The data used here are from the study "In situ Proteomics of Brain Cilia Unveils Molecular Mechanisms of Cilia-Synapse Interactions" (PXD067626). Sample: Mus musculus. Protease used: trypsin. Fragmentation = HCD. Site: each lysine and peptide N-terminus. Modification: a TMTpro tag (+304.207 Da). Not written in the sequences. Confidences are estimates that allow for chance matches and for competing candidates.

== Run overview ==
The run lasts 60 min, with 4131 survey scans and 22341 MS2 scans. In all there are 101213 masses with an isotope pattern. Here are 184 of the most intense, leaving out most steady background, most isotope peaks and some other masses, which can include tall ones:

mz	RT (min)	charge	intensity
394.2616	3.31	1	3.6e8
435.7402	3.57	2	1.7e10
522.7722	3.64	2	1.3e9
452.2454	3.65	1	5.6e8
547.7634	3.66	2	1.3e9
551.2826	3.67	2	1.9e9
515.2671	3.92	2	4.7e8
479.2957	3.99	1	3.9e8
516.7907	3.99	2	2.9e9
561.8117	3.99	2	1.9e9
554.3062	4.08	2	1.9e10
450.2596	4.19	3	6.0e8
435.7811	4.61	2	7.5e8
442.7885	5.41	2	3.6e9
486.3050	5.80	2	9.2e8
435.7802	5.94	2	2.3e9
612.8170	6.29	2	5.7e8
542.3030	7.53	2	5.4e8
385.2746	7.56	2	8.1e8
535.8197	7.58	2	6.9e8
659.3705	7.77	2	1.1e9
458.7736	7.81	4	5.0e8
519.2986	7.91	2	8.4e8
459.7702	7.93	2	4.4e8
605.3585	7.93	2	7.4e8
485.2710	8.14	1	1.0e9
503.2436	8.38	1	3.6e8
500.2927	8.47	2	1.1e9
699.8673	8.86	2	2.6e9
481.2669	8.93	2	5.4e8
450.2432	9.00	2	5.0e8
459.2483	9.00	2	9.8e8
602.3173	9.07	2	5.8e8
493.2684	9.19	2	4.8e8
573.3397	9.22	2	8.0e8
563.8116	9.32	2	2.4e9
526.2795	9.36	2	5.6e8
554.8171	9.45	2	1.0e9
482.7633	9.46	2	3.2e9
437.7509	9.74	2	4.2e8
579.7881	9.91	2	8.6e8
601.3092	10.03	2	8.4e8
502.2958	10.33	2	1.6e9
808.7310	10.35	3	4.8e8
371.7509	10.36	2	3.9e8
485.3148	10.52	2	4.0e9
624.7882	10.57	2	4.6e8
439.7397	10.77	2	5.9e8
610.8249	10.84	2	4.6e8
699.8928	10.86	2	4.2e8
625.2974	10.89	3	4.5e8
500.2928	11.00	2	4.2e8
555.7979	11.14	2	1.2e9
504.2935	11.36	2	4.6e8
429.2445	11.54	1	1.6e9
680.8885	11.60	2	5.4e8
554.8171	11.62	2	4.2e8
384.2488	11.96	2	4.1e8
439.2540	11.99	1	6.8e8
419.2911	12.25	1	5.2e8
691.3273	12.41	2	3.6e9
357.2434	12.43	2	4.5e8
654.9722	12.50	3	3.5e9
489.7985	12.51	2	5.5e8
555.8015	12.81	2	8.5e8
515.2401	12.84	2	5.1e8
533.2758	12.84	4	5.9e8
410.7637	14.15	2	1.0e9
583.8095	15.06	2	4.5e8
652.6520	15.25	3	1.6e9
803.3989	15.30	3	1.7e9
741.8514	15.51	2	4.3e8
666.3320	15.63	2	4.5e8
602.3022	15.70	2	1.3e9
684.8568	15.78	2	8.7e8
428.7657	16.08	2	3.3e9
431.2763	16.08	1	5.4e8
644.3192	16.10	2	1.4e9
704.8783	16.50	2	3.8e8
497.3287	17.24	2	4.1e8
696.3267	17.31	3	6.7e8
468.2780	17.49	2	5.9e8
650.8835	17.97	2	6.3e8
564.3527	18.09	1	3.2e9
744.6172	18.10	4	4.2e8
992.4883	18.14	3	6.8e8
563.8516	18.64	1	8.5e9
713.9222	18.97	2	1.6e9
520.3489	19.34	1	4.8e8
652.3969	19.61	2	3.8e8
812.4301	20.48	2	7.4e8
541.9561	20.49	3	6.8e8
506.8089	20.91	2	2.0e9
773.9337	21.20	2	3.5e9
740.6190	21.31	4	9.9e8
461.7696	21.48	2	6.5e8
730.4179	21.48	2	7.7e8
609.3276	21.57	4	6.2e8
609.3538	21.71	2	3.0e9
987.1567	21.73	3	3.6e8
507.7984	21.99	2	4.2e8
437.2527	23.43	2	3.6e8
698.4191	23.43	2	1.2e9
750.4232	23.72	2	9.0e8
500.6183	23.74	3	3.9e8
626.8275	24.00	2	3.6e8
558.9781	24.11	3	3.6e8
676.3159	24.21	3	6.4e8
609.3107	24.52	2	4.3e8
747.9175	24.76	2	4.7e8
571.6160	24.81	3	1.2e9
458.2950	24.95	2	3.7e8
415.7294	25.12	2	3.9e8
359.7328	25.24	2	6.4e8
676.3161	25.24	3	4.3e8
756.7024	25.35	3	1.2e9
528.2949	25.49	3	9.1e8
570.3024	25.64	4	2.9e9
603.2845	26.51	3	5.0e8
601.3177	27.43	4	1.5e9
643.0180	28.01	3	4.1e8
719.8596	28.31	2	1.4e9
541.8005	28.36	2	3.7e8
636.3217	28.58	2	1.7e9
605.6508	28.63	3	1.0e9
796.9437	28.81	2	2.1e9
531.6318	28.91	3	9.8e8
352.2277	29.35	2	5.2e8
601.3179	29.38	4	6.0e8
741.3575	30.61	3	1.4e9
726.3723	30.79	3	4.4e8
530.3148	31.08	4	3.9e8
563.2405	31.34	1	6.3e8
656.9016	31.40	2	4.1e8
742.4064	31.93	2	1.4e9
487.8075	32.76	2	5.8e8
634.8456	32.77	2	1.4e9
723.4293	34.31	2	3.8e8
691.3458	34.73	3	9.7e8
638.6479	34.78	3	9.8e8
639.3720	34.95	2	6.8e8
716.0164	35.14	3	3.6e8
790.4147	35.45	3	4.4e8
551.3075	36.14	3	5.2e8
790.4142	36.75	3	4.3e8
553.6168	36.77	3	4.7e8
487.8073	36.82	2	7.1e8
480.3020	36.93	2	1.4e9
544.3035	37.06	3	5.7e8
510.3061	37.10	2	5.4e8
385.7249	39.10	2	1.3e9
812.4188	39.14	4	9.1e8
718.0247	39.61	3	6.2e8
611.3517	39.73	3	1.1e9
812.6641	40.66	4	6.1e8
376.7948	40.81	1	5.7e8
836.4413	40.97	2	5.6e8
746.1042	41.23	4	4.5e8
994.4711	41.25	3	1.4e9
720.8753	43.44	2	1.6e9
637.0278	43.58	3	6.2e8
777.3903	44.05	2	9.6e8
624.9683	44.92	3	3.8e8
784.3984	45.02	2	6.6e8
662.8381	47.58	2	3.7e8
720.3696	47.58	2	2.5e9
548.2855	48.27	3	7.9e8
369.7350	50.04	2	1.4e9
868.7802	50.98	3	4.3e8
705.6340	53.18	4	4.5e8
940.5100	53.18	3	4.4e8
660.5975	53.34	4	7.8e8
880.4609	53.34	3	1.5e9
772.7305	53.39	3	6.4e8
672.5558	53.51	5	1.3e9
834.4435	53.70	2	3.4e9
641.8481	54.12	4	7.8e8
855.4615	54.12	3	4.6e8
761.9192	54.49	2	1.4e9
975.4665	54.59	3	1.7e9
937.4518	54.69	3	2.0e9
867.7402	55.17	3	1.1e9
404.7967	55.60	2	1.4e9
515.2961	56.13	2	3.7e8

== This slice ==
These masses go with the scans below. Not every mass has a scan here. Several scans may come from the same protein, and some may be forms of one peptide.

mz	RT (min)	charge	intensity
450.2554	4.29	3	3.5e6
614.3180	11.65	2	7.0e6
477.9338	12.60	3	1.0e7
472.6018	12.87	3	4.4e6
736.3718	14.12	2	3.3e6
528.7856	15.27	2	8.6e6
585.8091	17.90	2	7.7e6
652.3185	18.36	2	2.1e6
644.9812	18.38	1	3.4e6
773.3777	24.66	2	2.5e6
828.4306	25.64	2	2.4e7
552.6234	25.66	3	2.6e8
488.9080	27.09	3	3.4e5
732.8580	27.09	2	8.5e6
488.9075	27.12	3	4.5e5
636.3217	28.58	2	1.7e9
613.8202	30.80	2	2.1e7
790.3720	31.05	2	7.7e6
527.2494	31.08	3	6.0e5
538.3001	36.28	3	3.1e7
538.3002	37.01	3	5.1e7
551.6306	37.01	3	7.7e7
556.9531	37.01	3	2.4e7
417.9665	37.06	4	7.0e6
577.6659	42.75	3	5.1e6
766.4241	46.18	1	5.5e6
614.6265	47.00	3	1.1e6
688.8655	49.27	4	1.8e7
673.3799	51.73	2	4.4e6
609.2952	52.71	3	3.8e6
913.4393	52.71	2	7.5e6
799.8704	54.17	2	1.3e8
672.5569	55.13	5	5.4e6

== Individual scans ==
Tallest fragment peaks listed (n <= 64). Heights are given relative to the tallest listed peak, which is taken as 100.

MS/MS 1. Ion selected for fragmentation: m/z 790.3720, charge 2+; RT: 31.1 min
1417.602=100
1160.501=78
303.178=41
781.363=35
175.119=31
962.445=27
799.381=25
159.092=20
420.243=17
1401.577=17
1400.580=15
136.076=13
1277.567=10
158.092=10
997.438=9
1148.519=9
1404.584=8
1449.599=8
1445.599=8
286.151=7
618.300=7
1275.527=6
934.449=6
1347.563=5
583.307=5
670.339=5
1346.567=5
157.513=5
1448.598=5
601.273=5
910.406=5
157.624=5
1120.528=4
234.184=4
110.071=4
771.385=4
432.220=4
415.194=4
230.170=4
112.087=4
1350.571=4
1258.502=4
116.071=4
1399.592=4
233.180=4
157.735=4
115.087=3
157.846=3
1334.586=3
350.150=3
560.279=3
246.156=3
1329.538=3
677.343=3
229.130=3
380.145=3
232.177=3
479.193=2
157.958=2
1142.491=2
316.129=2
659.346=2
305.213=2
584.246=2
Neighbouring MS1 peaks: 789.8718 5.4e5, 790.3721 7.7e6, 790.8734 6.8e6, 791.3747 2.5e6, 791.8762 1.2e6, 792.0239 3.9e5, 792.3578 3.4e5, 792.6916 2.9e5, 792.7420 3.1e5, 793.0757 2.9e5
Fragment assignments: {"175.119": "y1 +R", "246.156": "y2 +A", "303.178": "y3 +G", "432.220": "y4 +E", "618.300": "y5 +W", "781.363": "y6 +Y", "910.406": "y7 +E", "997.438": "y8 +S", "1160.501": "y9 +Y", "420.243": "b1 +D", "583.307": "b2 +Y", "670.339": "b3 +S", "799.381": "b4 +E", "962.445": "b5 +Y", "1148.519": "b6 +W", "1277.567": "b7 +E", "1334.586": "b8 +G", "158.092": "y1-NH3", "229.130": "y2-NH3", "286.151": "y3-NH3", "415.194": "y4-NH3", "601.273": "y5-NH3", "1142.491": "y9-H2O", "771.385": "a4", "934.449": "a5", "1120.528": "a6", "316.129": "internal-WE", "350.150": "internal-YW", "380.145": "internal-YSE", "479.193": "internal-EYW", "112.087": "imm(R-NH3)", "136.076": "imm(Y)", "159.092": "imm(W)", "305.213": "whole tag"}
Peptide call: DYSEYWEGAR (0.99)
Protein: Pyruvate carboxylase, mitochondrial (Pc, Q05920)

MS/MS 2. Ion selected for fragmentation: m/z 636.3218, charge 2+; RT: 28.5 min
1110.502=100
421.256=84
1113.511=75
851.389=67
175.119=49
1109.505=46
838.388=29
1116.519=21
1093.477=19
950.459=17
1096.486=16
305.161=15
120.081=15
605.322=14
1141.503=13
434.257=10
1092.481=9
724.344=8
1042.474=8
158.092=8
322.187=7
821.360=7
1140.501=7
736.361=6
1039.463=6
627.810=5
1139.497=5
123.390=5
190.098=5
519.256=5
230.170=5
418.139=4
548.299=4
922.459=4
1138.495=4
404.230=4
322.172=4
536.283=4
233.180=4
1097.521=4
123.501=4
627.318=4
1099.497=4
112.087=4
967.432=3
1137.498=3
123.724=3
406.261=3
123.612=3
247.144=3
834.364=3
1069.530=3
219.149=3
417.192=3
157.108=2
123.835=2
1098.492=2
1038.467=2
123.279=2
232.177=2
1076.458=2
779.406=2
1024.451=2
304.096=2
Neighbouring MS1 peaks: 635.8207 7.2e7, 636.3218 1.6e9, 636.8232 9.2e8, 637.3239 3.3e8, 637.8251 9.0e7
Fragment assignments: {"175.119": "y1 +R", "322.187": "y2 +F", "421.256": "y3 +V", "536.283": "y4 +D", "724.344": "y6 +GM", "838.388": "y7 +N", "434.257": "b1 +E", "548.299": "b2 +N", "605.322": "b3 +G", "736.361": "b4 +M", "851.389": "b5 +D", "950.459": "b6 +V", "1097.521": "b7 +F", "157.108": "y1-H2O", "158.092": "y1-NH3", "305.161": "y2-NH3", "404.230": "y3-NH3", "519.256": "y4-NH3", "821.360": "y7-NH3", "834.364": "b5-NH3", "406.261": "a1", "922.459": "a6", "1069.530": "a7", "627.318": "prec-H2O(2+)", "627.810": "prec-NH3(2+)", "219.149": "internal-VF-CO", "247.144": "internal-VF", "304.096": "internal-GMD", "418.139": "internal-NGMD", "112.087": "imm(R-NH3)", "120.081": "imm(F)"}
Peptide call: ENGMDVFR (0.99)
Protein: Pyruvate carboxylase, mitochondrial (Pc, Q05920)

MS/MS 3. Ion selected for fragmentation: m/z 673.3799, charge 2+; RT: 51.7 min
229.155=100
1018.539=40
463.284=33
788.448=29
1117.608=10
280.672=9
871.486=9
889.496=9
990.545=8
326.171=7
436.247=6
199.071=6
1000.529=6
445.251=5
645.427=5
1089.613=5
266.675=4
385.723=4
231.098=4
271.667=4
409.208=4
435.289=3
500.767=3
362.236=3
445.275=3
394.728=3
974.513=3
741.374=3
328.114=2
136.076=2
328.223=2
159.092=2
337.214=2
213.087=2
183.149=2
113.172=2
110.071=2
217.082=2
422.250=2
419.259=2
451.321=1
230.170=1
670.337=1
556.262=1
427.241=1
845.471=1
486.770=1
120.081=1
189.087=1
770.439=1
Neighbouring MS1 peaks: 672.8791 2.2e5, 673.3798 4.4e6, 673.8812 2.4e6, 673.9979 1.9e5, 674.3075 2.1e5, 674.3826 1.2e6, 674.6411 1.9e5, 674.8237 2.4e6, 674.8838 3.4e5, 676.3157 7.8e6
Fragment assignments: {"229.155": "y2 +PL", "328.223": "y3 +V", "362.236": "b1 +G", "463.284": "b2 +T", "788.448": "b5 +PLD", "889.496": "b6 +T", "1018.539": "b7 +E", "1117.608": "b8 +V", "445.275": "b2-H2O", "770.439": "b5-H2O", "871.486": "b6-H2O", "1000.529": "b7-H2O", "435.289": "a2", "990.545": "a7", "1089.613": "a8", "189.087": "internal-DT-CO", "199.071": "internal-DT-H2O", "213.087": "internal-TE-H2O", "217.082": "internal-DT", "231.098": "internal-TE", "326.171": "internal-PLD", "556.262": "internal-PLDTE"}
Peptide call: GTPLDTEVPL (0.99)
Protein: Pyruvate carboxylase, mitochondrial (Pc, Q05920)

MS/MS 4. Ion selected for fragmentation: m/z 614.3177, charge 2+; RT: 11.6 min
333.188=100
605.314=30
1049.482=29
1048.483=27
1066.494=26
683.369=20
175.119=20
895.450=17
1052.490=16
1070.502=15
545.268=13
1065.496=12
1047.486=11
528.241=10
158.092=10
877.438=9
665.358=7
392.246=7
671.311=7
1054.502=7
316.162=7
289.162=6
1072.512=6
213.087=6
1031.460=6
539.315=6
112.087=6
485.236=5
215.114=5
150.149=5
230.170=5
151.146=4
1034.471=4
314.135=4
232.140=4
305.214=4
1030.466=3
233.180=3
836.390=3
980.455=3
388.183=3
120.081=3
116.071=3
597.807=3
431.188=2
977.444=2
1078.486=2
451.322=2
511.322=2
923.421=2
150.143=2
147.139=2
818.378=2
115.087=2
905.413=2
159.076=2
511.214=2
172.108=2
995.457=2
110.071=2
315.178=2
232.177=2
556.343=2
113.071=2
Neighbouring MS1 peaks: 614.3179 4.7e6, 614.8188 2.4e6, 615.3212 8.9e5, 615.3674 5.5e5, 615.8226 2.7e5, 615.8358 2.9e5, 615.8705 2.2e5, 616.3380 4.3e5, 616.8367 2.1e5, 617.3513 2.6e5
Fragment assignments: no ion series assigned
Peptide call: none found

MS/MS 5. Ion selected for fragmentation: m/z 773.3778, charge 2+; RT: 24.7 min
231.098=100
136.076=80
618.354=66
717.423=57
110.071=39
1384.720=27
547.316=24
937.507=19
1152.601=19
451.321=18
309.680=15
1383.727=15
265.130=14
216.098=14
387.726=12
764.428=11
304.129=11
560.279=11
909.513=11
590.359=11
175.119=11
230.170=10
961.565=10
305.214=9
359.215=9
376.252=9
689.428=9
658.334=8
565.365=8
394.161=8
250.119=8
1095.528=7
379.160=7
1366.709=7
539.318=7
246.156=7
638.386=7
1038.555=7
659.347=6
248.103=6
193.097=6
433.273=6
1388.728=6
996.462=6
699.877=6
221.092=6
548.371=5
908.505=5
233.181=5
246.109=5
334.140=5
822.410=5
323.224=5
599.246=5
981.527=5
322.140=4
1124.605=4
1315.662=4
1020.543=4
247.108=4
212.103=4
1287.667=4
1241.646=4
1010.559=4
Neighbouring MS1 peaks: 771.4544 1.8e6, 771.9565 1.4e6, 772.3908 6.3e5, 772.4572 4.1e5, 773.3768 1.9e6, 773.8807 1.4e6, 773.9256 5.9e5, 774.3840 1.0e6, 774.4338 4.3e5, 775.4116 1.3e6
Fragment assignments: {"231.098": "y2 +PD", "394.161": "y3 +Y", "433.273": "b2 +GA", "547.316": "b3 +N", "618.354": "b4 +A", "717.423": "b5 +V", "937.507": "b7 +GY", "1038.555": "b8 +T", "1152.601": "b9 +N", "1315.662": "b10 +Y", "1020.543": "b8-H2O", "590.359": "a4", "689.428": "a5", "909.513": "a7", "1010.559": "a8", "1124.605": "a9", "1287.667": "a10", "193.097": "internal-GY-CO", "216.098": "internal-TN", "221.092": "internal-GY", "304.129": "internal-GYT-H2O", "322.140": "internal-GYT", "379.160": "internal-YTN", "136.076": "imm(Y)", "305.214": "whole tag"}
Peptide call: GANAVGYTNYPD (0.99)
Protein: Pyruvate carboxylase, mitochondrial (Pc, Q05920)

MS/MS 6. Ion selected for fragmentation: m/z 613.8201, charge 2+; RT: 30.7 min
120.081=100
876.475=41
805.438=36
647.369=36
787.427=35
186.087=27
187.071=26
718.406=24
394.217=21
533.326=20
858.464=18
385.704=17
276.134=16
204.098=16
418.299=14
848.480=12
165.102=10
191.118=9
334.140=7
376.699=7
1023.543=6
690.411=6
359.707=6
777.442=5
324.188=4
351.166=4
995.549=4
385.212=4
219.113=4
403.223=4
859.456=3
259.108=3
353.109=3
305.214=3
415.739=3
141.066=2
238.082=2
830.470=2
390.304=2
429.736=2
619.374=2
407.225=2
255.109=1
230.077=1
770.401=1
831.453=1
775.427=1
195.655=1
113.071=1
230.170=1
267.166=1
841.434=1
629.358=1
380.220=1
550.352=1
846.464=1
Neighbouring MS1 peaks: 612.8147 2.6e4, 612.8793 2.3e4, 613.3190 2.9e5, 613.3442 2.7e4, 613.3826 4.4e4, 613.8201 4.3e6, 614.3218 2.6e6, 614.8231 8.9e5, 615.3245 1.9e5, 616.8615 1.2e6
Fragment assignments: {"204.098": "y2 +QG", "351.166": "y3 +F", "418.299": "b1 +L", "533.326": "b2 +D", "647.369": "b3 +N", "718.406": "b4 +A", "805.438": "b5 +S", "876.475": "b6 +A", "1023.543": "b7 +F", "186.087": "y2-H2O", "187.071": "y2-NH3", "334.140": "y3-NH3", "629.358": "b3-H2O", "787.427": "b5-H2O", "858.464": "b6-H2O", "859.456": "b6-NH3", "390.304": "a1", "619.374": "a3", "690.411": "a4", "777.442": "a5", "848.480": "a6", "995.549": "a7", "191.118": "internal-AF-CO", "219.113": "internal-AF", "230.077": "internal-DN", "276.134": "internal-FQ", "120.081": "imm(F)", "305.214": "whole tag"}
Peptide call: LDNASAFQG (0.99)
Protein: Pyruvate carboxylase, mitochondrial (Pc, Q05920)

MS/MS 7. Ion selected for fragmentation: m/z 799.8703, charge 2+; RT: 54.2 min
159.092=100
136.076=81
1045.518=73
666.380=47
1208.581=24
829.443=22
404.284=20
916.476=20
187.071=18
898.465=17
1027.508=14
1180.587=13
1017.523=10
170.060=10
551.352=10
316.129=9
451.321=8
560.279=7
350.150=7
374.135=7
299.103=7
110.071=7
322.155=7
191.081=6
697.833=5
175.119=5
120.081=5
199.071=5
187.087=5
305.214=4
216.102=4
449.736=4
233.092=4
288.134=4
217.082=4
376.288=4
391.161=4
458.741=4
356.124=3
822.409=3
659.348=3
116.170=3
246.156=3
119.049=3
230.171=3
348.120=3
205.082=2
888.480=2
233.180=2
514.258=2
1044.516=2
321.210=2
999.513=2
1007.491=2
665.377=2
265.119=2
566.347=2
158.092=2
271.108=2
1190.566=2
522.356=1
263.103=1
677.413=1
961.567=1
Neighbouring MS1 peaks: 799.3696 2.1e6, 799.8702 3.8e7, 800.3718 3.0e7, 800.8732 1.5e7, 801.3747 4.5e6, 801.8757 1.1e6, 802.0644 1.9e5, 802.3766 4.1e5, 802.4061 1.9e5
Fragment assignments: {"205.082": "y2 +EG", "391.161": "y3 +W", "404.284": "b1 +V", "551.352": "b2 +F", "666.380": "b3 +D", "829.443": "b4 +Y", "916.476": "b5 +S", "1045.518": "b6 +E", "1208.581": "b7 +Y", "187.071": "y2-H2O", "898.465": "b5-H2O", "1027.508": "b6-H2O", "1190.566": "b7-H2O", "376.288": "a1", "888.480": "a5", "1017.523": "a6", "1180.587": "a7", "199.071": "internal-SE-H2O", "217.082": "internal-SE", "263.103": "internal-FD", "288.134": "internal-WE-CO", "316.129": "internal-WE", "322.155": "internal-YW-CO", "350.150": "internal-YW", "120.081": "imm(F)", "136.076": "imm(Y)", "159.092": "imm(W)", "305.214": "whole tag"}
Peptide call: VFDYSEYWEG (0.99)
Protein: Pyruvate carboxylase, mitochondrial (Pc, Q05920)

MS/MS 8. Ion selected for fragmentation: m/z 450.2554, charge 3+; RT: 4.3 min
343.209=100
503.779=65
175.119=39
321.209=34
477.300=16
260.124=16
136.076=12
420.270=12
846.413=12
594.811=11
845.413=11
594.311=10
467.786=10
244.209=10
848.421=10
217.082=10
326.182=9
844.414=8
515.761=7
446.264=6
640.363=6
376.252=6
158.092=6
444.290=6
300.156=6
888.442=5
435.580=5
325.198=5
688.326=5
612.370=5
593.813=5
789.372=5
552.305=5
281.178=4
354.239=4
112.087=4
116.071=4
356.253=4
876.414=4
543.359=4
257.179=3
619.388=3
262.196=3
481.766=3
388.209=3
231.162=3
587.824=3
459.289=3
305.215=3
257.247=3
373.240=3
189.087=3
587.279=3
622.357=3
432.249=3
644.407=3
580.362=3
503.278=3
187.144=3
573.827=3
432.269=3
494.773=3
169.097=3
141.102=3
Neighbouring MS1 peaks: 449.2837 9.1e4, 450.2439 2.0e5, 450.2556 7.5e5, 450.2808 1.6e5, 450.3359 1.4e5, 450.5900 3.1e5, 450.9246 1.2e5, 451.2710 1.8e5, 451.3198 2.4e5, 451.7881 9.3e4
Fragment assignments: {"175.119": "y1 +R", "343.209": "y3 +PA", "587.279": "y5 +ED", "688.326": "y6 +T", "789.372": "y7 +T", "888.442": "y8 +V", "231.162": "b1(2+) +R", "446.264": "b5(2+)", "503.779": "b6(2+) +D", "552.305": "b7(2+) +P", "587.824": "b8(2+) +A", "158.092": "y1-NH3", "325.198": "y3-H2O", "326.182": "y3-NH3", "543.359": "b2-NH3", "644.407": "b3-NH3", "494.773": "b6-H2O(2+)", "141.102": "internal-PA-CO", "169.097": "internal-PA", "112.087": "imm(R-NH3)", "305.215": "whole tag"}
Peptide call: RVTTEDPAR (0.99)
Protein: Pyruvate carboxylase, mitochondrial (Pc, Q05920)

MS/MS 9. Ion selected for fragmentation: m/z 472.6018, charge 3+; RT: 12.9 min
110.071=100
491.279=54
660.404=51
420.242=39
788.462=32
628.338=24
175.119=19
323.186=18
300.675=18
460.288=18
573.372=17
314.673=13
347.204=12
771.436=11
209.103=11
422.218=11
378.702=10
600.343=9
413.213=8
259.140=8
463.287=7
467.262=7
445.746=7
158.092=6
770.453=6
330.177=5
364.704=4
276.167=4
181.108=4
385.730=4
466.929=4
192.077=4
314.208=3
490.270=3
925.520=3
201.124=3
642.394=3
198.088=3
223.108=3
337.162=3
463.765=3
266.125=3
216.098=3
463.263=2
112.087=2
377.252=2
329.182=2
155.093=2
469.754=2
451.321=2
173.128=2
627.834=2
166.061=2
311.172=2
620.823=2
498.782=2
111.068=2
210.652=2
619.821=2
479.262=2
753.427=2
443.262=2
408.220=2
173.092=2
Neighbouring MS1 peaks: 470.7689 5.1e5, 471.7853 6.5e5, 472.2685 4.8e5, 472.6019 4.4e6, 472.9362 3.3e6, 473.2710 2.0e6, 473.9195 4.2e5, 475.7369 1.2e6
Fragment assignments: {"175.119": "y1 +R", "276.167": "y2 +T", "347.204": "y3 +A", "460.288": "y4 +L", "573.372": "y5 +L", "660.404": "y6 +S", "788.462": "y7 +Q", "925.520": "y8 +H", "463.263": "y8(2+)", "498.782": "y9(2+) +A", "420.242": "b1 +D", "491.279": "b2 +A", "628.338": "b3 +H", "314.673": "b3(2+)", "378.702": "b4(2+) +Q", "422.218": "b5(2+) +S", "158.092": "y1-NH3", "259.140": "y2-NH3", "330.177": "y3-NH3", "443.262": "y4-NH3", "642.394": "y6-H2O", "770.453": "y7-H2O", "771.436": "y7-NH3", "385.730": "y7-H2O(2+)", "490.270": "y9-NH3(2+)", "413.213": "b5-H2O(2+)", "469.754": "b6-H2O(2+)", "463.287": "a2", "600.343": "a3", "466.929": "prec-NH3(3+)", "173.092": "internal-AT", "173.128": "internal-SL-CO", "181.108": "internal-AH-CO", "198.088": "internal-QS-H2O", "201.124": "internal-SL", "209.103": "internal-AH", "216.098": "internal-QS", "266.125": "internal-HQ", "311.172": "internal-QSL-H2O", "314.208": "internal-SLL", "329.182": "internal-QSL", "337.162": "internal-AHQ", "110.071": "imm(H)", "112.087": "imm(R-NH3)", "463.765": "y8(2+)+i"}
Peptide call: DAHQSLLATR (0.99)
Protein: Pyruvate carboxylase, mitochondrial (Pc, Q05920)

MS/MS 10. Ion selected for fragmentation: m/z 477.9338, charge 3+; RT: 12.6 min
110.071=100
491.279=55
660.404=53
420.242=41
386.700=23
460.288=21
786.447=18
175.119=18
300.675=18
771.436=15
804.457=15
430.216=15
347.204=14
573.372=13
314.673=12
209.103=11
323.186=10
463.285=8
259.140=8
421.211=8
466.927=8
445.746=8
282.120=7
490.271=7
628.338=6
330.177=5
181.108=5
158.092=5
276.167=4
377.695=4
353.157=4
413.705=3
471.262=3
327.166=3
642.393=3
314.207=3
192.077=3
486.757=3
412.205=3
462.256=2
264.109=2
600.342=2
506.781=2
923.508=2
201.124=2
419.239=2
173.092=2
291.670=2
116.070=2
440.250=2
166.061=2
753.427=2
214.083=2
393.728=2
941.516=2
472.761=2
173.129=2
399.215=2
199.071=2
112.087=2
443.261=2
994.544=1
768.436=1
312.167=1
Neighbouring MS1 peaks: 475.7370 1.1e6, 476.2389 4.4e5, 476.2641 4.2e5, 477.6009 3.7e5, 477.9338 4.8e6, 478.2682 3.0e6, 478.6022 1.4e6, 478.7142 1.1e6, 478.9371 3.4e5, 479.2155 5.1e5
Fragment assignments: no ion series assigned
Peptide call: no peptide assigned

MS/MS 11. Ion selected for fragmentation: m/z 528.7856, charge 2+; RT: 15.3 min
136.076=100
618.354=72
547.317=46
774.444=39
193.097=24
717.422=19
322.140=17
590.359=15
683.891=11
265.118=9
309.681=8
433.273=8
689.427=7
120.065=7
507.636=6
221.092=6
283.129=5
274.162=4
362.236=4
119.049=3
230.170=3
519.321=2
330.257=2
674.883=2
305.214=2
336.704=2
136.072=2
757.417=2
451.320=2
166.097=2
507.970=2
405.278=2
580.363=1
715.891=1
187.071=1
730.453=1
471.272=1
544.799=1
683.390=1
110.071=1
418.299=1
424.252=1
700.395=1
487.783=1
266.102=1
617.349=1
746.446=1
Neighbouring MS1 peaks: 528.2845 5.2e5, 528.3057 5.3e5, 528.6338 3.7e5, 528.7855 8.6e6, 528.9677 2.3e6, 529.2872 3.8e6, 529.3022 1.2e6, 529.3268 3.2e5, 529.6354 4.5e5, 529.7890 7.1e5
Against scan 5, the neutral mass is about 489.18 Da lighter. Shared peaks include scan 5's b2, b3, b4 and b5.
Fragment assignments: {"120.065": "y1 +T", "283.129": "y2 +Y", "362.236": "b1 +G", "433.273": "b2 +A", "547.317": "b3 +N", "618.354": "b4 +A", "717.422": "b5 +V", "774.444": "b6 +G", "265.118": "y2-H2O", "322.140": "y3-H2O", "700.395": "b5-NH3", "757.417": "b6-NH3", "405.278": "a2", "519.321": "a3", "590.359": "a4", "689.427": "a5", "746.446": "a6", "193.097": "internal-GY-CO", "221.092": "internal-GY", "136.076": "imm(Y)", "305.214": "whole tag"}
Peptide call: GANAVGYT (0.99)
Protein: Pyruvate carboxylase, mitochondrial (Pc, Q05920)

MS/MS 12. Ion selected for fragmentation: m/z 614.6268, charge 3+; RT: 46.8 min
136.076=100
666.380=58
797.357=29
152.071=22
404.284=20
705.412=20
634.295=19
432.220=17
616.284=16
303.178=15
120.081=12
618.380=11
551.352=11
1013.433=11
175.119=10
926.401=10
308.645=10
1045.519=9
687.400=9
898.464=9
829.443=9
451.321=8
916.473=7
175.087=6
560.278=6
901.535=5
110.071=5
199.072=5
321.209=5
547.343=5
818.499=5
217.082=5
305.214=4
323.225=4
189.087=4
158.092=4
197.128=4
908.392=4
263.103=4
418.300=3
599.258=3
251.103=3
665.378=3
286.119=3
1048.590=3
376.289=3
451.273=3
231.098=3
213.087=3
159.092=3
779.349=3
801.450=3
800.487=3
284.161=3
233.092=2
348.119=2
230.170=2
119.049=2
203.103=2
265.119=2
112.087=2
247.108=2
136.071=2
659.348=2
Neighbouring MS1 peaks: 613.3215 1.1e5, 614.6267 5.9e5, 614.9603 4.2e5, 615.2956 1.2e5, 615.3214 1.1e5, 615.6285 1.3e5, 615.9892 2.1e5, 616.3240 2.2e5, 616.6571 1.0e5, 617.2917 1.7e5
Against scan 7, this peptide measures about 243.13 Da heavier. The peaks in common include scan 7's b1, b2, b3, b4, b5 and b6. Moved by the same mass: that scan's y3 to 634.295 (y5 here).
Fragment assignments: {"175.119": "y1 +R", "303.178": "y3 +GA", "432.220": "y4 +E", "634.295": "y5 +W(+15.99)", "797.357": "y6 +Y", "926.401": "y7 +E", "1013.433": "y8 +S", "404.284": "b1 +V", "551.352": "b2 +F", "666.380": "b3 +D", "829.443": "b4 +Y", "916.473": "b5 +S", "1045.519": "b6 +E", "158.092": "y1-NH3", "616.284": "y5-H2O", "308.645": "y5-H2O(2+)", "779.349": "y6-H2O", "908.392": "y7-H2O", "898.464": "b5-H2O", "376.289": "a1", "801.450": "a4", "189.087": "internal-SE-CO", "199.072": "internal-SE-H2O", "217.082": "internal-SE", "233.092": "internal-YS-H2O", "251.103": "internal-YS", "263.103": "internal-FD", "112.087": "imm(R-NH3)", "120.081": "imm(F)", "136.076": "imm(Y)", "159.092": "imm(W)", "305.214": "whole tag"}
Peptide call: VFDYSEYW(+15.99)EGAR (0.90)
Protein: Pyruvate carboxylase, mitochondrial (Pc, Q05920)

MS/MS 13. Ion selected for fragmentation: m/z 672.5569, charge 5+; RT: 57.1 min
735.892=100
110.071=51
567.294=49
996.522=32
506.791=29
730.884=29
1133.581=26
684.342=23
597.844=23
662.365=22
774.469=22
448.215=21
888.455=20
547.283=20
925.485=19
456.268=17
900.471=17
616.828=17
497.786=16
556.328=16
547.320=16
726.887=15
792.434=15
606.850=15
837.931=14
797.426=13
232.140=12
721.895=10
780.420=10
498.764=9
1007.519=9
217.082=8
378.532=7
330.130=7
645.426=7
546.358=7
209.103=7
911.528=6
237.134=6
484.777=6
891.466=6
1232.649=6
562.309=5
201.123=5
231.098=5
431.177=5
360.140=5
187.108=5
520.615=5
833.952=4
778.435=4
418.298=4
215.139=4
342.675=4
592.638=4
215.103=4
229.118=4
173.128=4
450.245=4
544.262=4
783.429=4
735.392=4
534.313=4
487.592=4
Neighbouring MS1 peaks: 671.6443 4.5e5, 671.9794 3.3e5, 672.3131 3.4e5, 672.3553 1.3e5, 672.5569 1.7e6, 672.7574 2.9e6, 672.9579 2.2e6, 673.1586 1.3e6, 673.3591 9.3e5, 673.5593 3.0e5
Fragment assignments: {"232.140": "y2 +GR", "448.215": "y4 +SE", "547.283": "y5 +V", "684.342": "y6 +H", "342.675": "y6(2+)", "797.426": "y7 +I", "925.485": "y8 +Q", "996.522": "y9 +A", "498.764": "y9(2+)", "1133.581": "y10 +H", "567.294": "y10(2+)", "378.532": "y10(3+)", "1232.649": "y11 +V", "616.828": "y11(2+)", "730.884": "y13(2+) +DL", "487.592": "y13(3+)", "780.420": "y14(2+) +V", "520.615": "y14(3+)", "837.931": "y15(2+) +D", "888.455": "y16(2+) +T", "592.638": "y16(3+)", "418.298": "b1 +L", "546.358": "b2 +Q", "645.426": "b3 +V", "774.469": "b4 +E", "911.528": "b5 +H", "456.268": "b5(2+)", "506.791": "b6(2+) +T", "556.328": "b7(2+) +V", "606.850": "b8(2+) +T", "735.892": "b10(2+) +EE", "792.434": "b11(2+) +I", "900.471": "b13(2+) +TD", "1007.519": "b15(2+) +VD", "497.786": "b6-H2O(2+)", "547.320": "b7-H2O(2+)", "597.844": "b8-H2O(2+)", "662.365": "b9-H2O(2+)", "726.887": "b10-H2O(2+)", "783.429": "b11-H2O(2+)", "833.952": "b12-H2O(2+)", "891.466": "b13-H2O(2+)", "173.128": "internal-TV-CO", "187.108": "internal-VS", "201.123": "internal-TV", "209.103": "internal-HA", "215.103": "internal-DV", "215.139": "internal-IT", "217.082": "internal-TD", "229.118": "internal-VE", "231.098": "internal-TE", "237.134": "internal-VH", "330.130": "internal-DVD", "360.140": "internal-TEE", "431.177": "internal-TDVD", "450.245": "internal-HAQI", "110.071": "imm(H)"}
Peptide call: LQVEHTVTEEITDVDLVHAQIHVSEGR (0.99)
Protein: Pyruvate carboxylase, mitochondrial (Pc, Q05920)

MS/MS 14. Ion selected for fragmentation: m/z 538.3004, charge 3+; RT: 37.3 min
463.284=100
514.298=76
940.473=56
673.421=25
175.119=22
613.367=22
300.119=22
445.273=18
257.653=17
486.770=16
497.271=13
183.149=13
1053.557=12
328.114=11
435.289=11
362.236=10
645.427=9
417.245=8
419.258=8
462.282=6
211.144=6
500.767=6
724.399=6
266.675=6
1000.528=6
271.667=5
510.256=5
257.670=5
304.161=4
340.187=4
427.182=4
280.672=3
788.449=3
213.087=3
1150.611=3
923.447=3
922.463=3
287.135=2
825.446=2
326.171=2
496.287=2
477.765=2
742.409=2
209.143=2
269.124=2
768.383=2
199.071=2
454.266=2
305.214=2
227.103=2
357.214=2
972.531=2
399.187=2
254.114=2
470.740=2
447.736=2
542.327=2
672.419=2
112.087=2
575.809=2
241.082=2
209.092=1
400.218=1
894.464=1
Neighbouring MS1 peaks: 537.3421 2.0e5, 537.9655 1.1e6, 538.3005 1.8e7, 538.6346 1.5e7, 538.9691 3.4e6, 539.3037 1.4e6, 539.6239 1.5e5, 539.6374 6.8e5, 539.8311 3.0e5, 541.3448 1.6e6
Compared with scan 3, the neutral mass is about 267.13 Da heavier. The peaks in common include that scan's b1, b2 and b5.
Fragment assignments: {"175.119": "y1 +R", "304.161": "y2 +E", "417.245": "y3 +L", "514.298": "y4 +P", "257.653": "y4(2+)", "613.367": "y5 +V", "742.409": "y6 +E", "825.446": "y7 +T(-18.01)", "940.473": "y8 +D", "470.740": "y8(2+)", "1053.557": "y9 +L", "1150.611": "y10 +P", "575.809": "y10(2+)", "362.236": "b1 +G", "463.284": "b2 +T", "673.421": "b4 +PL", "788.449": "b5 +D", "1000.528": "b7 +T(-18.01)E", "287.135": "y2-NH3", "400.218": "y3-NH3", "496.287": "y4-H2O", "497.271": "y4-NH3", "724.399": "y6-H2O", "922.463": "y8-H2O", "923.447": "y8-NH3", "445.273": "b2-H2O", "542.327": "b3-H2O", "435.289": "a2", "645.427": "a4", "972.531": "a7", "183.149": "internal-PL-CO", "199.071": "internal-DT(-18.01)", "211.144": "internal-PL", "213.087": "internal-T(-18.01)E", "326.171": "internal-PLD", "328.114": "internal-DT(-18.01)E", "340.187": "internal-PLE", "427.182": "internal-DT(-18.01)EV", "112.087": "imm(R-NH3)", "305.214": "whole tag"}
Peptide call: GTPLDT(-18.01)EVPLER (0.80); GTPLDTE(-18.01)VPLER (0.05)
Protein: Pyruvate carboxylase, mitochondrial (Pc, Q05920)

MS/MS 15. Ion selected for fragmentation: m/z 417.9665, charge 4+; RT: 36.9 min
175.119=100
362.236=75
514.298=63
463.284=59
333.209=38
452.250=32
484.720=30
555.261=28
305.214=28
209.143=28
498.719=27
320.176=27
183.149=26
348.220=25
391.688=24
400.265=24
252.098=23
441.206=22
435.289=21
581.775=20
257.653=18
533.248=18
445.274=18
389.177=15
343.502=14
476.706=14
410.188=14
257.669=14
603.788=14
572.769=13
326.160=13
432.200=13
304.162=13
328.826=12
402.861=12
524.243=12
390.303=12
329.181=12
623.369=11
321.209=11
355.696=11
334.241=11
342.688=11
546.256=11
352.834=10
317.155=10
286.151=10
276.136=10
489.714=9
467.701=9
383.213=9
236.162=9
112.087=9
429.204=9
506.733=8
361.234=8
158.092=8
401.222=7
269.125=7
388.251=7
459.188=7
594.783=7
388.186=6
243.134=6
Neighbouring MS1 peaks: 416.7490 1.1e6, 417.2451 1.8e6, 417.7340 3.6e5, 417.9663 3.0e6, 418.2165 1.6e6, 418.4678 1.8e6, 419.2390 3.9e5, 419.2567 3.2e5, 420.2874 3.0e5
Fragment assignments: {"175.119": "y1 +R", "304.162": "y2 +E", "514.298": "y4 +PL", "257.653": "y4(2+)", "441.206": "y7(2+) +TE(+37.95)V", "498.719": "y8(2+) +D", "555.261": "y9(2+) +L", "603.788": "y10(2+) +P", "362.236": "b1 +G", "463.284": "b2 +T", "158.092": "y1-NH3", "286.151": "y2-H2O", "432.200": "y7-H2O(2+)", "489.714": "y8-H2O(2+)", "546.256": "y9-H2O(2+)", "594.783": "y10-H2O(2+)", "445.274": "b2-H2O", "334.241": "a1", "435.289": "a2", "243.134": "internal-LE", "112.087": "imm(R-NH3)", "305.214": "whole tag"}
Peptide call: GTPLDTEVPLER plus a calcium ion in place of two protons (+37.947 Da), site not determined (0.90)
Protein: Pyruvate carboxylase, mitochondrial (Pc, Q05920)

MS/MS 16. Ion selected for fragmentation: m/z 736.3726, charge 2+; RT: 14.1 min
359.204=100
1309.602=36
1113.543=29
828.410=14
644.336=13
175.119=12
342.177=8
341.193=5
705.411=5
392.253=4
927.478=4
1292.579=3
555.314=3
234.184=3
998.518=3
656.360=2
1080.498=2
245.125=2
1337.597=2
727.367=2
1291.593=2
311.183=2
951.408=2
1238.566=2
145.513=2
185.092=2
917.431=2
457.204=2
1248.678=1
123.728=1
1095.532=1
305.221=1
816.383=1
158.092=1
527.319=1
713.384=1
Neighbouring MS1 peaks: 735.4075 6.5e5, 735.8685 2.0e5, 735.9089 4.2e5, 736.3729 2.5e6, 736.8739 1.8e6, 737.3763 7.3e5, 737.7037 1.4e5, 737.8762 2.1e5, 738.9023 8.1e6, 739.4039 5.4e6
Fragment assignments: {"175.119": "y1 +R", "359.204": "y3 +PS", "644.336": "y6 +VAD", "816.383": "y8 +GD", "917.431": "y9 +T", "1080.498": "y10 +Y", "392.253": "b1 +S", "555.314": "b2 +Y", "656.360": "b3 +T", "713.384": "b4 +G", "828.410": "b5 +D", "927.478": "b6 +V", "998.518": "b7 +A", "1113.543": "b8 +D", "158.092": "y1-NH3", "245.125": "y2-NH3", "341.193": "y3-H2O", "342.177": "y3-NH3", "457.204": "y4-NH3", "1095.532": "b8-H2O", "527.319": "a2", "727.367": "prec-H2O(2+)", "185.092": "internal-PS"}
Peptide call: SYTGDVADPSR (0.99)
Protein: Pyruvate carboxylase, mitochondrial (Pc, Q05920)

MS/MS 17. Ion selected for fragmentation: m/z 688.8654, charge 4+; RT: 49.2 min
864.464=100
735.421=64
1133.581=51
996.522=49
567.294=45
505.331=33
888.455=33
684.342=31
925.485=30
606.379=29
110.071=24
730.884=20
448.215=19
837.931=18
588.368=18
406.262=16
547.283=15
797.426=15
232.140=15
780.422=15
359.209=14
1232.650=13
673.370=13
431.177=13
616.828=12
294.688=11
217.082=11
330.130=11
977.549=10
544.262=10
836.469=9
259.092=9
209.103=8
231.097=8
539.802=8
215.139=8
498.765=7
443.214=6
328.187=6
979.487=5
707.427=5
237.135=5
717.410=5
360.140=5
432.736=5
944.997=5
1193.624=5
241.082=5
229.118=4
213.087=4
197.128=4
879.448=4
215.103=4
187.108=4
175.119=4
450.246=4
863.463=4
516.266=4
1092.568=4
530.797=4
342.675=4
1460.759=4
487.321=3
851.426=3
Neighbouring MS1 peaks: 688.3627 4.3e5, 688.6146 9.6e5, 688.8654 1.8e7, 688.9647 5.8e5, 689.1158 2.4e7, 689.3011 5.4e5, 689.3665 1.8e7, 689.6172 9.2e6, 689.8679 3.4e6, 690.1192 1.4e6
Compared with scan 13, the neutral mass is about 606.32 Da lighter. Recurring here: that scan's y10, y10(2+), y11, y11(2+), y13(2+), y14(2+), y15(2+) and y16(2+).
Fragment assignments: {"175.119": "y1 +R", "232.140": "y2 +G", "448.215": "y4 +SE", "547.283": "y5 +V", "684.342": "y6 +H", "342.675": "y6(2+)", "797.426": "y7 +I", "925.485": "y8 +Q", "996.522": "y9 +A", "498.765": "y9(2+)", "1133.581": "y10 +H", "567.294": "y10(2+)", "1232.650": "y11 +V", "616.828": "y11(2+)", "673.370": "y12(2+) +L", "1460.759": "y13 +D", "730.884": "y13(2+)", "780.422": "y14(2+) +V", "837.931": "y15(2+) +D", "888.455": "y16(2+) +T", "944.997": "y17(2+) +I", "406.262": "b1 +T", "505.331": "b2 +V", "606.379": "b3 +T", "735.421": "b4 +E", "864.464": "b5 +E", "977.549": "b6 +I", "1193.624": "b8 +TD", "979.487": "y9-NH3", "879.448": "y16-H2O(2+)", "487.321": "b2-H2O", "588.368": "b3-H2O", "717.410": "b4-H2O", "707.427": "a4", "836.469": "a5", "187.108": "internal-VS", "197.128": "internal-IT-H2O", "209.103": "internal-HA", "213.087": "internal-TE-H2O", "215.103": "internal-DV", "215.139": "internal-IT", "217.082": "internal-TD", "229.118": "internal-DL", "231.097": "internal-TE", "237.135": "internal-VH", "241.082": "internal-EE-H2O", "259.092": "internal-EE", "328.187": "internal-VDL", "330.130": "internal-DVD", "360.140": "internal-TEE", "431.177": "internal-TDVD", "443.214": "internal-DVDL", "450.246": "internal-HAQI", "110.071": "imm(H)"}
Peptide call: TVTEEITDVDLVHAQIHVSEGR (0.99)
Protein: Pyruvate carboxylase, mitochondrial (Pc, Q05920)

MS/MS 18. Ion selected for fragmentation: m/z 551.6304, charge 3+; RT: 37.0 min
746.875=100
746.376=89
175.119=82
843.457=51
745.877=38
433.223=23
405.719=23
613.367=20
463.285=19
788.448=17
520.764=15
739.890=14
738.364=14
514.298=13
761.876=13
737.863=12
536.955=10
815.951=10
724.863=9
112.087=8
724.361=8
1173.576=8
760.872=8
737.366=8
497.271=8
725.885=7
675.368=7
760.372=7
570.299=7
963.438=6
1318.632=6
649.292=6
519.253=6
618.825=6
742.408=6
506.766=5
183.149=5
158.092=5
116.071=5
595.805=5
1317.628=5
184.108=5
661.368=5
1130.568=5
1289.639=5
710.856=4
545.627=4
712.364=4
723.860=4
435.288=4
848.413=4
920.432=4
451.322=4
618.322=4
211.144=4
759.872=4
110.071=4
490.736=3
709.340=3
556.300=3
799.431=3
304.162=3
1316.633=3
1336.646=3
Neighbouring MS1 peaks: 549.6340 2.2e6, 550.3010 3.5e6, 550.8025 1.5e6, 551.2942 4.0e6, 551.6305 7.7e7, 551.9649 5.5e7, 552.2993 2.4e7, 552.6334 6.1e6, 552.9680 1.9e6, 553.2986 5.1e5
Against scan 15, this peptide measures about 15.97 Da lighter. The peaks in common include that scan's b2, y1, y2 and y4. Shifted by that mass, divided by the ion's charge: that scan's y8(2+) to 490.736, y10(2+) to 595.805.
Fragment assignments: {"175.119": "y1 +R", "304.162": "y2 +E", "514.298": "y4 +PL", "613.367": "y5 +V", "742.408": "y6 +E", "843.457": "y7 +T", "490.736": "y8(2+) +D(+21.98)", "595.805": "y10(2+) +PL", "463.285": "b2 +GT", "158.092": "y1-NH3", "497.271": "y4-NH3", "963.438": "y8-NH3", "1173.576": "y10-NH3", "435.288": "a2", "545.627": "prec-H2O(3+)", "112.087": "imm(R-NH3)"}
Peptide call: GTPLDTEVPLER with a sodium ion in place of a proton (+21.982 Da); the site is not settled (0.90)
Protein: Pyruvate carboxylase, mitochondrial (Pc, Q05920)

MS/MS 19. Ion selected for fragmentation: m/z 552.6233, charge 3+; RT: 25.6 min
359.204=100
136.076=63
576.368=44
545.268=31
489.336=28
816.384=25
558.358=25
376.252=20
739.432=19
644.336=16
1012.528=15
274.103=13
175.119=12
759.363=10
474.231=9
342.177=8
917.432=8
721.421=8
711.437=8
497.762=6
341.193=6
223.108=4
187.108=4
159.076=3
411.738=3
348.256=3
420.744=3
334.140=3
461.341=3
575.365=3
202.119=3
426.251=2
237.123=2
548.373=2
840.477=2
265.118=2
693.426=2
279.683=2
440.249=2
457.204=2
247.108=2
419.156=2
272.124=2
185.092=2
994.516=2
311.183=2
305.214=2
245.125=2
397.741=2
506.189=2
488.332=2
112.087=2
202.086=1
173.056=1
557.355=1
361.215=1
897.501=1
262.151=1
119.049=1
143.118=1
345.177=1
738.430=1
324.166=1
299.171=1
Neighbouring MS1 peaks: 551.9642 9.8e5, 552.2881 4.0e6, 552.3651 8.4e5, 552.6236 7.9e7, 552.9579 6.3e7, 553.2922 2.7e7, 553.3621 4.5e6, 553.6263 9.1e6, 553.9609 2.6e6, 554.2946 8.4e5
Relative to scan 16, this peptide measures about 184.12 Da heavier. The peaks in common include that scan's y1, y3, y6, y8 and y9. Shifted by that mass: scan 16's b1 to 576.368 (b3 here), b2 to 739.432 (b4 here), b3 to 840.477 (b5 here), b4 to 897.501 (b6 here), b5 to 1012.528 (b7 here).
Fragment assignments: {"175.119": "y1 +R", "262.151": "y2 +S", "359.204": "y3 +P", "474.231": "y4 +D", "545.268": "y5 +A", "644.336": "y6 +V", "759.363": "y7 +D", "816.384": "y8 +G", "917.432": "y9 +T", "376.252": "b1 +A", "489.336": "b2 +I", "576.368": "b3 +S", "739.432": "b4 +Y", "840.477": "b5 +T", "897.501": "b6 +G", "1012.528": "b7 +D", "245.125": "y2-NH3", "341.193": "y3-H2O", "342.177": "y3-NH3", "457.204": "y4-NH3", "558.358": "b3-H2O", "721.421": "b4-H2O", "994.516": "b7-H2O", "348.256": "a1", "461.341": "a2", "548.373": "a3", "711.437": "a4", "159.076": "internal-TG", "173.056": "internal-GD", "185.092": "internal-PS", "237.123": "internal-YT-CO", "247.108": "internal-YT-H2O", "265.118": "internal-YT", "272.124": "internal-GDV", "274.103": "internal-TGD", "112.087": "imm(R-NH3)", "136.076": "imm(Y)", "305.214": "whole tag"}
Peptide call: AISYTGDVADPSR (0.99)
Protein: Pyruvate carboxylase, mitochondrial (Pc, Q05920)

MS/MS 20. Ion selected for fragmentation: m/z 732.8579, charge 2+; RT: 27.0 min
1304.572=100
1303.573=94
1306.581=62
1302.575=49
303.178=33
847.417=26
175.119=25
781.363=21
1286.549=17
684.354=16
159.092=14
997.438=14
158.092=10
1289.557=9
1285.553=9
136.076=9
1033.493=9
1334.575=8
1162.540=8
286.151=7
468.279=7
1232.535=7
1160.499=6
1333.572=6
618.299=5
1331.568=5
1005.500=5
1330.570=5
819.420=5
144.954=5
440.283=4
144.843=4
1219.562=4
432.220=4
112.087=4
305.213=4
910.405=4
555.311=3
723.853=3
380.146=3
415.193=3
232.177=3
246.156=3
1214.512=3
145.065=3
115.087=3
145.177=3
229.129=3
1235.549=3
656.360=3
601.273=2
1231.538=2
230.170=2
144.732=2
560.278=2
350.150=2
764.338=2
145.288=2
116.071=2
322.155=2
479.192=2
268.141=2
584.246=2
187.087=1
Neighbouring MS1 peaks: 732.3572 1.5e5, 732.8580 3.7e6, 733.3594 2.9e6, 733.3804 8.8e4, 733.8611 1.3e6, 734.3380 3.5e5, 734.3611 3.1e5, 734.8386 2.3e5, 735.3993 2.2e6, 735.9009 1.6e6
Relative to scan 1, this peptide measures about 115.03 Da lighter. Shared peaks include that scan's y1, y2, y3, y4, y5, y6, y7 and y8. Shifted by that mass: scan 1's b2 to 468.279 (b1 here), b3 to 555.311 (b2 here), b4 to 684.354 (b3 here), b5 to 847.417 (b4 here), b6 to 1033.493 (b5 here).
Fragment assignments: {"175.119": "y1 +R", "246.156": "y2 +A", "303.178": "y3 +G", "432.220": "y4 +E", "618.299": "y5 +W", "781.363": "y6 +Y", "910.405": "y7 +E", "997.438": "y8 +S", "468.279": "b1 +Y", "555.311": "b2 +S", "684.354": "b3 +E", "847.417": "b4 +Y", "1033.493": "b5 +W", "1162.540": "b6 +E", "1219.562": "b7 +G", "158.092": "y1-NH3", "229.129": "y2-NH3", "286.151": "y3-NH3", "415.193": "y4-NH3", "601.273": "y5-NH3", "764.338": "y6-NH3", "440.283": "a1", "656.360": "a3", "819.420": "a4", "1005.500": "a5", "723.853": "prec-H2O(2+)", "380.146": "internal-SEY", "479.192": "internal-EYW", "112.087": "imm(R-NH3)", "136.076": "imm(Y)", "159.092": "imm(W)", "305.213": "whole tag"}
Peptide call: YSEYWEGAR (0.99)
Protein: Pyruvate carboxylase, mitochondrial (Pc, Q05920)

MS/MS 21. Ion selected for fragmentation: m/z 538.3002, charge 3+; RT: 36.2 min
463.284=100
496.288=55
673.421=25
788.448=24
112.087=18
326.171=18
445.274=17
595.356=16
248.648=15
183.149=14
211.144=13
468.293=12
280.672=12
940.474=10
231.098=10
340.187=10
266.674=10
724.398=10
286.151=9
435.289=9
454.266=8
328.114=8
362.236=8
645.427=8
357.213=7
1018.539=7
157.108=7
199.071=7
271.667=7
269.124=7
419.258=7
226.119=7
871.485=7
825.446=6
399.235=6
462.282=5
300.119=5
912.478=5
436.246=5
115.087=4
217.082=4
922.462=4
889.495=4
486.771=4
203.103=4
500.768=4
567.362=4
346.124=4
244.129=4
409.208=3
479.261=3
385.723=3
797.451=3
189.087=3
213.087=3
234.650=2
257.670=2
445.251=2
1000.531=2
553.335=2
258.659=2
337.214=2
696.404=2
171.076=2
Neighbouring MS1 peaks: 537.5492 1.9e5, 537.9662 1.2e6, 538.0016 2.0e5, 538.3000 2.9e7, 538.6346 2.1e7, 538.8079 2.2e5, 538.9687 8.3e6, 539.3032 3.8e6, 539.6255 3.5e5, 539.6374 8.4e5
Against scan 3, this peptide measures about 267.13 Da heavier. Recurring here: scan 3's b1, b2, b5, b6 and b7. Moved by the same mass: scan 3's y2 to 496.288 (y4 here), y3 to 595.356 (y5 here).
Fragment assignments: {"286.151": "y2 +E(-18.01)R", "399.235": "y3 +L", "496.288": "y4 +P", "248.648": "y4(2+)", "595.356": "y5 +V", "724.398": "y6 +E", "825.446": "y7 +T", "940.474": "y8 +D", "362.236": "b1 +G", "463.284": "b2 +T", "673.421": "b4 +PL", "788.448": "b5 +D", "889.495": "b6 +T", "1018.539": "b7 +E", "157.108": "y1-H2O", "269.124": "y2-NH3", "479.261": "y4-NH3", "922.462": "y8-H2O", "445.274": "b2-H2O", "871.485": "b6-H2O", "1000.531": "b7-H2O", "435.289": "a2", "645.427": "a4", "183.149": "internal-PL-CO", "189.087": "internal-DT-CO", "199.071": "internal-DT-H2O", "203.103": "internal-TE-CO", "211.144": "internal-PL", "213.087": "internal-TE-H2O", "217.082": "internal-DT", "231.098": "internal-TE", "326.171": "internal-PLD", "328.114": "internal-DTE-H2O", "346.124": "internal-DTE", "112.087": "imm(R-NH3)"}
Peptide call: GTPLDTEVPLE(-18.01)R (0.60)
Protein: Pyruvate carboxylase, mitochondrial (Pc, Q05920), if the peptide is right

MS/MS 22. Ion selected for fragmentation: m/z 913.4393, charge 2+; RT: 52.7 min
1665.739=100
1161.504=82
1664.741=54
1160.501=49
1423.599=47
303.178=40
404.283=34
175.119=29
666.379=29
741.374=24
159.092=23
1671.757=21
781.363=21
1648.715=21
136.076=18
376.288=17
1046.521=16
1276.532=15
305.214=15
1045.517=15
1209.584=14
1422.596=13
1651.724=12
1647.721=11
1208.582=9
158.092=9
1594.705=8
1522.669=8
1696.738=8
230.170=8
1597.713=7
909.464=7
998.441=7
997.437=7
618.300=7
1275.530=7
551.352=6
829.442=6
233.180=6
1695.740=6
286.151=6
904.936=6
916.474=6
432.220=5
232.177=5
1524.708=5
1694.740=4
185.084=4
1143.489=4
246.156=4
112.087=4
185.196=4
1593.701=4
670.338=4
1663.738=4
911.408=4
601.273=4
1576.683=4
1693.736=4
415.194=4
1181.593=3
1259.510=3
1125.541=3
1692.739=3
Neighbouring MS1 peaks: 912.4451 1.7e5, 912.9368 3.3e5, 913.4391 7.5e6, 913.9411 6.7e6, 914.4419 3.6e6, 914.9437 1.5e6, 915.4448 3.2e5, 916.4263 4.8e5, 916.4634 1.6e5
Compared with scan 12, this peptide measures about 15.99 Da lighter. Recurring here: scan 12's b2, b3, b4, b5, b6, y1, y3 and y4. Moved by the same mass: scan 12's y5 to 618.300, y6 to 781.363, y8 to 997.437.
Fragment assignments: {"175.119": "y1 +R", "246.156": "y2 +A", "303.178": "y3 +G", "432.220": "y4 +E", "618.300": "y5 +W", "781.363": "y6 +Y", "997.437": "y8 +SE", "1160.501": "y9 +Y", "1275.530": "y10 +D", "1422.596": "y11 +F", "404.283": "b1 +V", "551.352": "b2 +F", "666.379": "b3 +D", "829.442": "b4 +Y", "916.474": "b5 +S", "1045.517": "b6 +E", "1208.582": "b7 +Y", "158.092": "y1-NH3", "286.151": "y3-NH3", "415.194": "y4-NH3", "601.273": "y5-NH3", "376.288": "a1", "112.087": "imm(R-NH3)", "136.076": "imm(Y)", "159.092": "imm(W)", "305.214": "whole tag", "998.441": "y8+i", "1046.521": "b6+i"}
Peptide call: VFDYSEYWEGAR (0.99)
Protein: Pyruvate carboxylase, mitochondrial (Pc, Q05920)

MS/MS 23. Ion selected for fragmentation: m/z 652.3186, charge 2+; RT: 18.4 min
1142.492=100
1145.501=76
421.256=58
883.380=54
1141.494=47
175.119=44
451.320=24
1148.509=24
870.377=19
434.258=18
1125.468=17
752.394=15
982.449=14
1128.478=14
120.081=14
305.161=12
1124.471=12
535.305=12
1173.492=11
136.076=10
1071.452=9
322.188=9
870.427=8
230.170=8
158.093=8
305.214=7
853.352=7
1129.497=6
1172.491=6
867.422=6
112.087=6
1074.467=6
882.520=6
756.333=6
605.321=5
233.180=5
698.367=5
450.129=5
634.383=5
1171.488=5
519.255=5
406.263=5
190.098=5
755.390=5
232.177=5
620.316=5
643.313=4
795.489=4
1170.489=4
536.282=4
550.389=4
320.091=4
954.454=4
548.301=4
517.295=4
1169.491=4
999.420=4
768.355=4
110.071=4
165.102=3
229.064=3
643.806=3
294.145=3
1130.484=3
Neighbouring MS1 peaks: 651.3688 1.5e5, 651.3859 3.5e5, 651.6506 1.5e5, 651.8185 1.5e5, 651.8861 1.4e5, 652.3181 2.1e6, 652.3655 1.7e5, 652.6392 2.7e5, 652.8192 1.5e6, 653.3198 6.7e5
Against scan 2, this peptide measures about 31.99 Da heavier. The peaks in common include that scan's b1, b2, b3, y1, y2, y3 and y4. Shifted by that mass: that scan's b4 to 768.355, b5 to 883.380, b6 to 982.449, y6 to 756.333, y7 to 870.377.
Fragment assignments: {"175.119": "y1 +R", "322.188": "y2 +F", "421.256": "y3 +V", "536.282": "y4 +D", "756.333": "y6 +GM(+31.99)", "870.377": "y7 +N", "434.258": "b1 +E", "548.301": "b2 +N", "605.321": "b3 +G", "768.355": "b4 +M(+31.99)", "883.380": "b5 +D", "982.449": "b6 +V", "158.093": "y1-NH3", "305.161": "y2-NH3", "519.255": "y4-NH3", "853.352": "y7-NH3", "406.263": "a1", "954.454": "a6", "643.313": "prec-H2O(2+)", "643.806": "prec-NH3(2+)", "450.129": "internal-NGM(+31.99)D", "112.087": "imm(R-NH3)", "120.081": "imm(F)", "305.214": "whole tag"}
Peptide call: ENGM(+31.99)DVFR (0.90)
Protein: Pyruvate carboxylase, mitochondrial (Pc, Q05920)

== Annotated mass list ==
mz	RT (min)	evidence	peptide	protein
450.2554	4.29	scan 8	RVTTEDPAR	Pc
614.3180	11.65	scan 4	not assigned	-
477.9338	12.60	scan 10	not assigned	-
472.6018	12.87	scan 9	DAHQSLLATR	Pc
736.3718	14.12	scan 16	SYTGDVADPSR	Pc
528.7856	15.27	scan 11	GANAVGYT	Pc
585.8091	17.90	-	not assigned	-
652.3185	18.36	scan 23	ENGM(+31.99)DVFR	Pc
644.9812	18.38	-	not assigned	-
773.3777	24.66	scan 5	GANAVGYTNYPD	Pc
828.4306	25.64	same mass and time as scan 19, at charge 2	AISYTGDVADPSR	Pc
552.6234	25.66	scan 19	AISYTGDVADPSR	Pc
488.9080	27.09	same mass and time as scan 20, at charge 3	YSEYWEGAR	Pc
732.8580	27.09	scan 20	YSEYWEGAR	Pc
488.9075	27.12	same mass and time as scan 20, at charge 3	YSEYWEGAR	Pc
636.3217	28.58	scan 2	ENGMDVFR	Pc
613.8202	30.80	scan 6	LDNASAFQG	Pc
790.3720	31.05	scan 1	DYSEYWEGAR	Pc
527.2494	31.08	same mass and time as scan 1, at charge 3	DYSEYWEGAR	Pc
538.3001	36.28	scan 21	GTPLDTEVPLE(-18.01)R (uncertain)	Pc, if the peptide is right
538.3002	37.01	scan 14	GTPLDT(-18.01)EVPLER (site uncertain)	Pc
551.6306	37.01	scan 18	GTPLDTEVPLER with a sodium ion in place of a proton (+21.982 Da); the site is not settled	Pc
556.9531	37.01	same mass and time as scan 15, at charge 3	GTPLDTEVPLER, carrying a calcium ion in place of two protons (+37.947 Da) at an undetermined site	Pc
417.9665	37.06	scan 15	GTPLDTEVPLER with a calcium ion in place of two protons (+37.947 Da); the site is not settled	Pc
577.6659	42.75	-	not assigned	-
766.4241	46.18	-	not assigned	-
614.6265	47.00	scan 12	VFDYSEYW(+15.99)EGAR	Pc
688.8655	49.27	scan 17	TVTEEITDVDLVHAQIHVSEGR	Pc
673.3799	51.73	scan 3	GTPLDTEVPL	Pc
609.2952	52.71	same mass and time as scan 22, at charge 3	VFDYSEYWEGAR	Pc
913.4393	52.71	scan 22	VFDYSEYWEGAR	Pc
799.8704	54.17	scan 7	VFDYSEYWEG	Pc
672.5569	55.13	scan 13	LQVEHTVTEEITDVDLVHAQIHVSEGR	Pc

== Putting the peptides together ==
- Scans 1, 2, 3, 5, 6, 7, 8, 9, 11, 12, 13, 14, 15, 16, 17, 18, 19, 20, 22 and 23: 16 peptides of Pyruvate carboxylase, mitochondrial (Pc, Q05920). These scans cover residues 329-355, 377-385, 407-415, 572-581, 645-656, 668-675, 703-715 and 819-842 of its 1178 residues. Scan 21 may belong here too.